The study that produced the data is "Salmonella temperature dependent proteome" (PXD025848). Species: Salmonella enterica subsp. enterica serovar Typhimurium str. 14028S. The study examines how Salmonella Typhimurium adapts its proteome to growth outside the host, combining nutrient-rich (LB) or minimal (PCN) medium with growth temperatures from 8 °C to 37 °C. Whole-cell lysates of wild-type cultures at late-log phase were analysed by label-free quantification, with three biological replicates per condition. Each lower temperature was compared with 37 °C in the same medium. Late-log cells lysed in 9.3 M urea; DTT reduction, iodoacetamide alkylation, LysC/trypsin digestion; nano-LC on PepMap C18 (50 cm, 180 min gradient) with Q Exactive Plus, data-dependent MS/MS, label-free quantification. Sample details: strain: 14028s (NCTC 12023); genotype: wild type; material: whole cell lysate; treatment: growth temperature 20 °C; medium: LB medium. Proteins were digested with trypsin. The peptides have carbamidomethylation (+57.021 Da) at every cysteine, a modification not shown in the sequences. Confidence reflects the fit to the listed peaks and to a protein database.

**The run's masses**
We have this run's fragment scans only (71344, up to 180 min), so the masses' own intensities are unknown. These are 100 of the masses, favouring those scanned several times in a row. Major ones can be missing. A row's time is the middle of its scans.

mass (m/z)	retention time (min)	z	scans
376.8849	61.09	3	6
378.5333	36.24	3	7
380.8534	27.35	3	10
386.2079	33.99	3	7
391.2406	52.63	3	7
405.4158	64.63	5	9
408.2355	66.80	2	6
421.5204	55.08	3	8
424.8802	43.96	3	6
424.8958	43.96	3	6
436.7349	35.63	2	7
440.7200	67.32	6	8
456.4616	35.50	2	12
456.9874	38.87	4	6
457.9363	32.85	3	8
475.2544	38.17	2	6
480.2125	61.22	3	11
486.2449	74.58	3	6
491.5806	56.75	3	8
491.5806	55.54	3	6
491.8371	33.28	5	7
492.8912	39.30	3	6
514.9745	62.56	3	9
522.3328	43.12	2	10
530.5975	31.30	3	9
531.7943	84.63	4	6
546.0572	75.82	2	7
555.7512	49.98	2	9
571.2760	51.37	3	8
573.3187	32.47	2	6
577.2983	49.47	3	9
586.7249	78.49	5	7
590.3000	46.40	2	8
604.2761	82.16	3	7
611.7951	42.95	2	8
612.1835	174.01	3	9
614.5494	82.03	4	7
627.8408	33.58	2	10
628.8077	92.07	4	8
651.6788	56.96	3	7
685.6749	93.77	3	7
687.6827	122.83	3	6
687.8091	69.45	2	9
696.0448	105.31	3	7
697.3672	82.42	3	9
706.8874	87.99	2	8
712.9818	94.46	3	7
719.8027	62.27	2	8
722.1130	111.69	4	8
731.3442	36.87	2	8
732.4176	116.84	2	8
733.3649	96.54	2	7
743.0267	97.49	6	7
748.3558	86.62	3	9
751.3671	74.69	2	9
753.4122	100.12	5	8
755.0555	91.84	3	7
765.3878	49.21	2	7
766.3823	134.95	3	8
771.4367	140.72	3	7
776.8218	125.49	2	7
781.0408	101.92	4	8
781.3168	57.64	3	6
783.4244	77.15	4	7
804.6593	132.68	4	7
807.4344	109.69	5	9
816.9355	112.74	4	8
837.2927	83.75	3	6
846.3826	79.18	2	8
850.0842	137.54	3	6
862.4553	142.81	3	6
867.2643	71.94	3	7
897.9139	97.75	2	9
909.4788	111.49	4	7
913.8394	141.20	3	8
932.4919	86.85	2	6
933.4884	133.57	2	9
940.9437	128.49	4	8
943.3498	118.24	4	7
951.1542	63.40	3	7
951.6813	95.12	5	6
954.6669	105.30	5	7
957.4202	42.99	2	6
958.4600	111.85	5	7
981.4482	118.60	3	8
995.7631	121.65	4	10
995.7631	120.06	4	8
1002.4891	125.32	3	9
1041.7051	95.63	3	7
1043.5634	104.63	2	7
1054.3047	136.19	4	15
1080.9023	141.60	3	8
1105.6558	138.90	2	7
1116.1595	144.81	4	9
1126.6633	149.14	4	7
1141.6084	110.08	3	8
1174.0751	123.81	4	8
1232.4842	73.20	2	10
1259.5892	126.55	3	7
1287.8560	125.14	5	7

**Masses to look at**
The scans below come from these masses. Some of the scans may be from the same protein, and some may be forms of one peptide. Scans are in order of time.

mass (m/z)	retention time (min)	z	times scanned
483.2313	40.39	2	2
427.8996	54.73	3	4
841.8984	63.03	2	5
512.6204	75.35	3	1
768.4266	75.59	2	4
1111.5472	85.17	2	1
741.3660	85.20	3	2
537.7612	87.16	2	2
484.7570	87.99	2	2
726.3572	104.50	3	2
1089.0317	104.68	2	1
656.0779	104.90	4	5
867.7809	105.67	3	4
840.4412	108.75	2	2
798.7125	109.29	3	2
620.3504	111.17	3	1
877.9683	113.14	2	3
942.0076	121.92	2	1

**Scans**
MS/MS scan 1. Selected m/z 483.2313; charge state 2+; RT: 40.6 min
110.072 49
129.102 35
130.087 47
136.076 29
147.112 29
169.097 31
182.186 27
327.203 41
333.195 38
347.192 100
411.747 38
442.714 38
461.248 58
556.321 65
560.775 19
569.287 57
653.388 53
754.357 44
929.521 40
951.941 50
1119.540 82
Potential peptides: unassigned

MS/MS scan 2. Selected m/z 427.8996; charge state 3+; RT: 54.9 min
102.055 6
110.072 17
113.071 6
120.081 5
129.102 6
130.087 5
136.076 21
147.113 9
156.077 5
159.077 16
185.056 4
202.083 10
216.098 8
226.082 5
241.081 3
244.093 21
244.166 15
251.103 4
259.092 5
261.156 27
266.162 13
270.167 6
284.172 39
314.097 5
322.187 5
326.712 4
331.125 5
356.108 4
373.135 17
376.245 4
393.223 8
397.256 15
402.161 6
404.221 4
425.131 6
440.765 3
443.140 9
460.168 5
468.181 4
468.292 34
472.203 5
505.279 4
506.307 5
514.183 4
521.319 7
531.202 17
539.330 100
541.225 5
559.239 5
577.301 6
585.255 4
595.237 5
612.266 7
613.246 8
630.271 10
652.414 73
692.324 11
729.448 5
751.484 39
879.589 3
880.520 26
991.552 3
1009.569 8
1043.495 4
Potential peptides:
  ASNEEVIAAIHK, 0.99
Source protein: Methylglyoxal reductase DkgA (dkgA, Q8ZM06)
Peak assignments:
imm E 102.055
imm H 110.072
y1-18 129.102
y1-17 130.087
y1 147.113
b2 159.077
int. SN 202.083
int. NE-28 216.098
int. NE-18 226.082
int. EE-18 241.081
int. NE 244.093
int. EE 259.092
y2-18 266.162
y5^2 270.167
y2 284.172
int. AIH 322.187
y6^2 326.712
int. SNE 331.125
int. NEE 373.135
y7^2 376.245
int. AAIH 393.223
y3 397.256
b4 402.161
y11^3 404.221
y8^2 440.765
int. SNEE 460.168
y4 468.292
int. NEEV 472.203
b5-17 514.183
b5 531.202
y5 539.330
b6-18 612.266
b6-17 613.246
b6 630.271
y6 652.414
y7 751.484
y8 880.520
y9-18 991.552
y9 1009.569

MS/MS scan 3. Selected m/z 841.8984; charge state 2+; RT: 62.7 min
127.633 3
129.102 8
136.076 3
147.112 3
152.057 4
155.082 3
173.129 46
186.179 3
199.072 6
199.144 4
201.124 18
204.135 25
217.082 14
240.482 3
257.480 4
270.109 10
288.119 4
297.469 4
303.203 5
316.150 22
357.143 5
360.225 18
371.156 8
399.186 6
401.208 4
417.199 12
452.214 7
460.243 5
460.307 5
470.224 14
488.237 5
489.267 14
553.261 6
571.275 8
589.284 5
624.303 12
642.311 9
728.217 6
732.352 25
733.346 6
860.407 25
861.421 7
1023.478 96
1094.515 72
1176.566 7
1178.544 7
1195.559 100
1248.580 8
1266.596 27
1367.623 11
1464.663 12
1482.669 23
Potential peptides:
  SIDTATAYQNEEGVGK, 0.99
Source protein: Methylglyoxal reductase DkgA (dkgA, Q8ZM06)
Peak assignments:
y1-18 129.102
imm Y 136.076
y1 147.112
a2 173.129
int. DT-18 199.072
b2 201.124
y2 204.135
int. DT 217.082
int. DTA-18 270.109
int. DTA 288.119
y3 303.203
b3 316.150
y4 360.225
b4-18 399.186
b4 417.199
a5 460.243
b5-18 470.224
b5 488.237
y5 489.267
b6-18 571.275
b6 589.284
b7-18 642.311
y7 732.352
y8 860.407
y9 1023.478
y10 1094.515
y11-17 1178.544
y11 1195.559
y12-18 1248.580
y12 1266.596
y14-18 1464.663
y14 1482.669

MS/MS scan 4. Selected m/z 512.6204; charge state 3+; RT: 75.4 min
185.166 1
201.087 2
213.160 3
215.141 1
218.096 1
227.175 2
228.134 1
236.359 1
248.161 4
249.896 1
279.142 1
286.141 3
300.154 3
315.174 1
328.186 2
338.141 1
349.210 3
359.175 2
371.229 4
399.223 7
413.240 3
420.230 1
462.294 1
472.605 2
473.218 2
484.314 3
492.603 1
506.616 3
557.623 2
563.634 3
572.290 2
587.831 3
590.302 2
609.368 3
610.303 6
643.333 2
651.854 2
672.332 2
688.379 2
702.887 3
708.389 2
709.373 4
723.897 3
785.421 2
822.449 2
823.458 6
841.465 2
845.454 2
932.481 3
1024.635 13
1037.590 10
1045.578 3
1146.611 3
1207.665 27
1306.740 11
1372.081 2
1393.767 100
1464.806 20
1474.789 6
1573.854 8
Potential peptides:
  AASVAREELFITTK, 0.99
Source protein: Methylglyoxal reductase DkgA (dkgA, Q8ZM06)
Peak assignments:
int. IT 215.141
y2 248.161
y3 349.210
y4 462.294
parent-18^3 506.616
y5 609.368
y12-18^2 688.379
y13-18^2 723.897
y10 1207.665
y11 1306.740
y12 1393.767
y13 1464.806

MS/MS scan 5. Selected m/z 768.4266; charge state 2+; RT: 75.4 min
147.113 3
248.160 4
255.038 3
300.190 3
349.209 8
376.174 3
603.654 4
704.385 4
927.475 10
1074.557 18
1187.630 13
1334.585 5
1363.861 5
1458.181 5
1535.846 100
Potential peptides:
  AASVAREELFITTK, 0.90
Source protein: Methylglyoxal reductase DkgA (dkgA, Q8ZM06)
Peak assignments:
y1 147.113
y2 248.160
y3 349.209
b10 1074.557
b11 1187.630
parent 1535.846

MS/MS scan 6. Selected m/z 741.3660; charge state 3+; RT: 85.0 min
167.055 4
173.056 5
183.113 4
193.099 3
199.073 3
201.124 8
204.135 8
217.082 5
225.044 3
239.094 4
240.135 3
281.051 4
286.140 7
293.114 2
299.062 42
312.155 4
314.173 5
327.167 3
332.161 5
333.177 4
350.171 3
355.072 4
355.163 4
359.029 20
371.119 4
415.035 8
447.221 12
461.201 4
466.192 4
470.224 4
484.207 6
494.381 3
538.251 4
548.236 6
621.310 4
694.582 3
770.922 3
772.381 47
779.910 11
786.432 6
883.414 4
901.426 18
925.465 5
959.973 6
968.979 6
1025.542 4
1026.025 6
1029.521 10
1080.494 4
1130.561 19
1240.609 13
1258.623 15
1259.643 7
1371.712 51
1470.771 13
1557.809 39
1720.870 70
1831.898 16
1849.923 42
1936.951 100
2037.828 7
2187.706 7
Potential peptides:
  GDLSEYSVIQTKEPLDNEGK, 0.99
Source protein: UTP--glucose-1-phosphate uridylyltransferase (galF, P0A2K7)
Peak assignments:
b2 173.056
int. LS-18 183.113
int. SE-18 199.073
int. LS 201.124
y2 204.135
int. SE 217.082
b3 286.140
int. EY 293.114
int. YSV-18 332.161
y3 333.177
int. YSV 350.171
b4-18 355.163
y4 447.221
b5-18 484.207
y11-17^2 621.310
y7 772.381
y8-18 883.414
y8 901.426
y16^2 925.465
y17-18^2 959.973
y17^2 968.979
y9 1029.521
y10 1130.561
y11-18 1240.609
y11 1258.623
y12 1371.712
y13 1470.771
y14 1557.809
y15 1720.870
y16-18 1831.898
y16 1849.923
y17 1936.951

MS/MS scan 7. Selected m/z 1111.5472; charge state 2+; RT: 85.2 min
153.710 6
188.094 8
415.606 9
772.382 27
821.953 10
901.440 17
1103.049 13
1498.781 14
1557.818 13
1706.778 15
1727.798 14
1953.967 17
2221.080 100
The same neutral mass as scan 6, at another charge and at about the same time. The peaks in common include that scan's y7, y8 and y14.
Potential peptides:
  GDLSEYSVIQTKEPLDNEGK, 0.60
Source protein: UTP--glucose-1-phosphate uridylyltransferase (galF, P0A2K7), if the peptide is right
Peak assignments:
y7 772.382
y8 901.440
parent-17^2 1103.049
y14 1557.818

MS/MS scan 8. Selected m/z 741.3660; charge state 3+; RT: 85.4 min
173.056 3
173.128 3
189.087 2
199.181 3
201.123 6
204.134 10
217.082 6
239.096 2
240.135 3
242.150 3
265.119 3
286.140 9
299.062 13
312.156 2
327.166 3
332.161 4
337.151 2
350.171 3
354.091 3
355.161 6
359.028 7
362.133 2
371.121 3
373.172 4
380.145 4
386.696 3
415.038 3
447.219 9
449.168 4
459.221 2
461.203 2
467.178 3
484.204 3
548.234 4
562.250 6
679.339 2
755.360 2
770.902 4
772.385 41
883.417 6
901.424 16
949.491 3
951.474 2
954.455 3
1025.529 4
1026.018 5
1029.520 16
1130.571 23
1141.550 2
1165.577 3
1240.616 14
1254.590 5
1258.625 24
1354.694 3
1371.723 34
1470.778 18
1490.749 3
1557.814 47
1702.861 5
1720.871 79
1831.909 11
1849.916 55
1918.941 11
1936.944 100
The same precursor as scan 6 and at about the same time. The peaks in common include scan 6's y10, y11, y12, y13, y14, y15, y16 and y17.
Potential peptides:
  GDLSEYSVIQTKEPLDNEGK, 0.99
Source protein: UTP--glucose-1-phosphate uridylyltransferase (galF, P0A2K7)
Peak assignments:
b2 173.056
int. LS-28 173.128
int. SE-28 189.087
int. LS 201.123
y2 204.134
int. SE 217.082
int. IQ 242.150
b3 286.140
int. YSV-18 332.161
int. YSV 350.171
b4-18 355.161
int. SEY-18 362.133
b4 373.172
int. SEY 380.145
y7^2 386.696
y4 447.219
int. SEYS 467.178
b5-18 484.204
y5 562.250
y7-17 755.360
y14-17^2 770.902
y7 772.385
y8-18 883.417
y8 901.424
y18^2 1025.529
y9 1029.520
y10 1130.571
y11-18 1240.616
y11 1258.625
y12-17 1354.694
y12 1371.723
y13 1470.778
y14 1557.814
y15-18 1702.861
y15 1720.871
y16-18 1831.909
y16 1849.916
y17-18 1918.941
y17 1936.944

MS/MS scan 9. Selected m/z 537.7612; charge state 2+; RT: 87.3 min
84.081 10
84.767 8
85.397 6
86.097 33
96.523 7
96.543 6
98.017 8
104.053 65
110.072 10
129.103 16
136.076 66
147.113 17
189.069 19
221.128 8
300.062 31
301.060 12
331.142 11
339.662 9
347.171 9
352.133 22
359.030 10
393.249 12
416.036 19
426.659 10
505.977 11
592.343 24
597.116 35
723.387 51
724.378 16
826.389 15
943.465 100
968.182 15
Potential peptides:
  MGYMQAFVK, 0.99
Source protein: UTP--glucose-1-phosphate uridylyltransferase (galF, P0A2K7)
Peak assignments:
imm K-17 84.081
imm M 104.053
y1-18 129.103
imm Y 136.076
y1 147.113
b2 189.069
int. MQA 331.142
int. QAF 347.171
b3 352.133
y3 393.249
y5 592.343
y6 723.387
y8 943.465

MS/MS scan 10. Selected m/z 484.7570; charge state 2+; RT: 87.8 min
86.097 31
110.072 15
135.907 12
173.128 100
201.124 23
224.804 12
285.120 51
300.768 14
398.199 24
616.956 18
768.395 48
Potential peptides:
  SIEQLLHE, 0.90
Source protein: UTP--glucose-1-phosphate uridylyltransferase (galF, P0A2K7)
Peak assignments:
imm L/I 86.097
imm H 110.072
a2 173.128
b2 201.124
y2 285.120
y3 398.199
y6 768.395

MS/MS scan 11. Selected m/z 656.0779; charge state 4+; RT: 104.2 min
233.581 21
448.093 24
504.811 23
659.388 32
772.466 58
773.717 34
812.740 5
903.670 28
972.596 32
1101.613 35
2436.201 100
Potential peptides:
  NAVENHFDTSYELESLLEQRVK, 0.60
Source protein: UTP--glucose-1-phosphate uridylyltransferase (galF, P0A2K7), if the peptide is right
Peak assignments:
y5 659.388
y6 772.466
y20^3 812.740
y8 972.596
y9 1101.613
y20 2436.201

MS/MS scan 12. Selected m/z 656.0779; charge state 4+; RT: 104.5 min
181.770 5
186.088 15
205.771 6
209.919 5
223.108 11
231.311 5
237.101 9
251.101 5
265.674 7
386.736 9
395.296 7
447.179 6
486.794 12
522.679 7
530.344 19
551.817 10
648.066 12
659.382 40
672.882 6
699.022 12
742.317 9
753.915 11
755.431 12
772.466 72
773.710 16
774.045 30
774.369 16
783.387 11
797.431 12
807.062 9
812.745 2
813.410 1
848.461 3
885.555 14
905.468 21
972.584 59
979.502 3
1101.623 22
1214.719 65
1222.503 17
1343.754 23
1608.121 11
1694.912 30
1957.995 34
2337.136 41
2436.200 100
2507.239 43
Potential peptides:
  NAVENHFDTSYELESLLEQRVK, 0.99
Source protein: UTP--glucose-1-phosphate uridylyltransferase (galF, P0A2K7)
Peak assignments:
b2 186.088
int. SY-28 223.108
int. SY 251.101
y4^2 265.674
y6^2 386.736
y8^2 486.794
y4 530.344
y5 659.382
y12^2 753.915
y6-17 755.431
y6 772.466
y13^2 797.431
y20^3 812.745
y7 885.555
y15^2 905.468
y8 972.584
y9 1101.623
y10 1214.719
y11 1343.754
y14 1694.912
y19 2337.136
y20 2436.200
y21 2507.239

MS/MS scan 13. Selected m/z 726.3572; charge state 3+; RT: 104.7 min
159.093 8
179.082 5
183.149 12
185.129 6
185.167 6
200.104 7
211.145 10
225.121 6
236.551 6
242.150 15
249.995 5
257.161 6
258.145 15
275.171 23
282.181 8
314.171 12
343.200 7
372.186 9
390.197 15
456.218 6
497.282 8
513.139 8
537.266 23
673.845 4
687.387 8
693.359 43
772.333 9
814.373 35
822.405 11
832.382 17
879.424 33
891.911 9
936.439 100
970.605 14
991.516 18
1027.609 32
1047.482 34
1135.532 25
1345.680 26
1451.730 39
Potential peptides:
  IQTESWSPLAQGGEGVFDQK, 0.99
Source protein: Methylglyoxal reductase DkgA (dkgA, Q8ZM06)
Peak assignments:
imm W 159.093
int. PL-28 183.149
int. LA 185.129
int. AQ 200.104
int. PL 211.145
b2-17 225.121
b2 242.150
y2-18 257.161
y2-17 258.145
y2 275.171
int. PLA 282.181
b3 343.200
y3-18 372.186
y3 390.197
y4 537.266
y6 693.359
b7-18 814.373
y7 822.405
b7 832.382
y8 879.424
y9 936.439
y10-17 1047.482
y11 1135.532
y13 1345.680

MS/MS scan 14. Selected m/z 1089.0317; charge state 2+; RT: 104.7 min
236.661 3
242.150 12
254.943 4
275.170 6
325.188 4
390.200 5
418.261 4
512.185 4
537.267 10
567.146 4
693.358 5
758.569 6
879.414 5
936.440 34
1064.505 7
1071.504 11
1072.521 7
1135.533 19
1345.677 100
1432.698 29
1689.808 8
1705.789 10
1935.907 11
The same neutral mass as scan 13, at another charge and at about the same time. The peaks in common include scan 13's y2, y3, y4, y6, y8, y9, y11 and y13.
Potential peptides:
  IQTESWSPLAQGGEGVFDQK, 0.99
Source protein: Methylglyoxal reductase DkgA (dkgA, Q8ZM06)
Peak assignments:
b2 242.150
y2 275.170
b3-18 325.188
y3 390.200
y4 537.267
y6 693.358
y8 879.414
y9 936.440
y10 1064.505
y11 1135.533
y13 1345.677
y14 1432.698
y16 1705.789
y18 1935.907

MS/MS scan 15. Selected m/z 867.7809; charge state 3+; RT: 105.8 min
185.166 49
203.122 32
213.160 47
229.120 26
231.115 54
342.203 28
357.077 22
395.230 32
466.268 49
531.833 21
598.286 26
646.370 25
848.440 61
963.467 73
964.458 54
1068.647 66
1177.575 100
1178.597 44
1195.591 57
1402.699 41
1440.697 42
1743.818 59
Potential peptides:
  IVEFIEKPDQPQTLDSDLMAVGR, 0.90
Source protein: UTP--glucose-1-phosphate uridylyltransferase (galF, P0A2K7)
Peak assignments:
a2 185.166
b2 213.160
int. VE 229.120
b3 342.203
y6 646.370
y8 848.440
y9 963.467
y11 1177.575
y13 1402.699

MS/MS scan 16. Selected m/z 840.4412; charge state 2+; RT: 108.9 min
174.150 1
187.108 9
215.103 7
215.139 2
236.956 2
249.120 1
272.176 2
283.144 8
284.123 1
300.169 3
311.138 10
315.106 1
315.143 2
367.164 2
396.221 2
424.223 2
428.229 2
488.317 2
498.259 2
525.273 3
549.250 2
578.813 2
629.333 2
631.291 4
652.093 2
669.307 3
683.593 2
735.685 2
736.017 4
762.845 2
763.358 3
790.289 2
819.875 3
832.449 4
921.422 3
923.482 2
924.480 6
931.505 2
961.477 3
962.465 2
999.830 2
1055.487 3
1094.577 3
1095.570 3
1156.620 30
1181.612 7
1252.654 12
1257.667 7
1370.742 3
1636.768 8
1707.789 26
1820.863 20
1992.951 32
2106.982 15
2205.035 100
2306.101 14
Potential peptides:
  LWQASGLGYTDLISR, 0.90
Source protein: D-alanine--D-alanine ligase A (ddlA, P0A1F0)
Peak assignments:
a2 272.176
b2 300.169
b3 428.229
y4 488.317
y8 924.480
y10 1094.577
y11 1181.612
y12 1252.654
Likely also present: FYITPGAVAIVAEDSK/2 at m/z 840.95, with b2 311.138, b3 424.223, b4 525.273, y5 549.250, y9 931.505, y12 1156.620, y13 1257.667, y14 1370.742

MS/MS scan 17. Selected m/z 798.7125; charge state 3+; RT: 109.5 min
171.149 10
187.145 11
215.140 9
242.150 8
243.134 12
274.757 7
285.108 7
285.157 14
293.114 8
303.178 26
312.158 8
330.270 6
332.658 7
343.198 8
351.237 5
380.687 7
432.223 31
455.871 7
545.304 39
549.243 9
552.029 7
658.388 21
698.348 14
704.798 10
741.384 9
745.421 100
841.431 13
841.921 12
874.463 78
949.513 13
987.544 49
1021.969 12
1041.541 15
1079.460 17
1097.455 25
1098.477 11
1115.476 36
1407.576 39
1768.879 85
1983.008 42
Compared with scan 12, the neutral mass is about 227.17 Da lighter. Shifted by that mass: scan 12's y4 to 303.178 (y2 here), y5 to 432.223 (y3 here), y6 to 545.304 (y4 here), y7 to 658.388 (y5 here), y8 to 745.421 (y6 here).
Potential peptides:
  NAVENHFDTSYELESLLEQR, 0.90
Source protein: UTP--glucose-1-phosphate uridylyltransferase (galF, P0A2K7)
Peak assignments:
int. EL-28 215.140
int. EL 243.134
b3 285.157
int. YE 293.114
y2 303.178
y3 432.223
y4 545.304
y5 658.388
y6 745.421
y7 874.463
y8 987.544
b10-18 1097.455
b10 1115.476
b12 1407.576

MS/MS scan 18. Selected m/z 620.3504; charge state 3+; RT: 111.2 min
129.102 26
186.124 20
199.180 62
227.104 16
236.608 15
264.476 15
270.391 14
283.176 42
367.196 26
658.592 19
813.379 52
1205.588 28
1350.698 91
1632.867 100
Potential peptides:
  LLPGKPVEVIDSMLYGK, 0.90
Source protein: PTS system N,N'-diacetylchitobiose-specific EIIB component (celA, A0A0F6B0P6)
Peak assignments:
y1-18 129.102
y2-18 186.124
a2 199.180
int. PGK 283.176
y3 367.196
y7 813.379
y12 1350.698
y15 1632.867

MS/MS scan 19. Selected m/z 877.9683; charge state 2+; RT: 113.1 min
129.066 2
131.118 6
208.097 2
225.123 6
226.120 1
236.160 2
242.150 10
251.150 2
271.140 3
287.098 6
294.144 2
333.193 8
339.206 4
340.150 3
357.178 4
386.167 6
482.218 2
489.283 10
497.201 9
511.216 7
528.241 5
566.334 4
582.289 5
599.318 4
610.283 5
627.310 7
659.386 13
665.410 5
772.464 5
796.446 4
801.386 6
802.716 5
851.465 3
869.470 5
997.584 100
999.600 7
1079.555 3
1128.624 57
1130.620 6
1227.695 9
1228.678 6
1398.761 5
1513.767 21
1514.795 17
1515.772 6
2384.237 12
Potential peptides:
  LQDGNVMPQLGLGVWK, 0.99
Source protein: Methylglyoxal reductase DkgA (dkgA, Q8ZM06)
Peak assignments:
b2-17 225.123
int. PQ 226.120
b2 242.150
int. GNV 271.140
int. DGN 287.098
y2 333.193
int. PQL 339.206
b3-17 340.150
b3 357.178
int. DGNV 386.167
y4 489.283
b5-17 511.216
b5 528.241
int. PQLGLG 566.334
a6 599.318
b6-17 610.283
b6 627.310
y6 659.386
y7 772.464
y9 997.584
y10 1128.624
y11 1227.695
y13 1398.761
y14 1513.767

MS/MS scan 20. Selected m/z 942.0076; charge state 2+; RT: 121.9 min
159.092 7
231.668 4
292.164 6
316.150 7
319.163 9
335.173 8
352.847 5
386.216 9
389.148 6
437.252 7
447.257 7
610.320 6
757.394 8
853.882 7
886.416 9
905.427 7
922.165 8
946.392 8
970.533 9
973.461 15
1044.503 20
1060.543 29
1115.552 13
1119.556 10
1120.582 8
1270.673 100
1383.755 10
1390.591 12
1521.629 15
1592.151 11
Potential peptides: unknown
A peptide near this m/z would explain some peaks: AAGYELGKDITLAMDCAASEFYKDGK/3 at m/z 942.11, with y3 319.163, y4 447.257, y5 610.320, y8 973.461, y9 1044.503, y12 1390.591, y13 1521.629

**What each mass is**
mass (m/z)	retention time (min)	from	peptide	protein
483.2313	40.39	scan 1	not assigned	-
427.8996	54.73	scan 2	ASNEEVIAAIHK	dkgA
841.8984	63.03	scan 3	SIDTATAYQNEEGVGK	dkgA
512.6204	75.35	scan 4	AASVAREELFITTK	dkgA
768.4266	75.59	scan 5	AASVAREELFITTK	dkgA
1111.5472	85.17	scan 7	GDLSEYSVIQTKEPLDNEGK (uncertain)	galF, if the peptide is right
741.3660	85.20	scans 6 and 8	GDLSEYSVIQTKEPLDNEGK	galF
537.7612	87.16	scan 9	MGYMQAFVK	galF
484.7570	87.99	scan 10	SIEQLLHE	galF
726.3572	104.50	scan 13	IQTESWSPLAQGGEGVFDQK	dkgA
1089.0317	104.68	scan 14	IQTESWSPLAQGGEGVFDQK	dkgA
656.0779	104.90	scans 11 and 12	NAVENHFDTSYELESLLEQRVK	galF
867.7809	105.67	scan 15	IVEFIEKPDQPQTLDSDLMAVGR	galF
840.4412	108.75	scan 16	LWQASGLGYTDLISR	ddlA
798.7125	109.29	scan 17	NAVENHFDTSYELESLLEQR	galF
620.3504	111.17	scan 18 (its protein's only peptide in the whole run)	LLPGKPVEVIDSMLYGK	celA (rests on one peptide)
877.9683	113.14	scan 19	LQDGNVMPQLGLGVWK	dkgA
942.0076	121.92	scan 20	not assigned	-

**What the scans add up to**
- Scans 2, 3, 4, 5, 13, 14 and 19: 5 peptides of Methylglyoxal reductase DkgA (dkgA, Q8ZM06). These scans cover residues 9-36, 44-59, 63-76 and 181-200 of its 275 residues.
- Scans 6, 8, 9, 10, 12, 15 and 17: 6 peptides of UTP--glucose-1-phosphate uridylyltransferase (galF, P0A2K7). These scans cover residues 61-82, 169-188, 192-214, 267-275 and 290-297 of its 297 residues. Scans 7 and 11 may belong here too.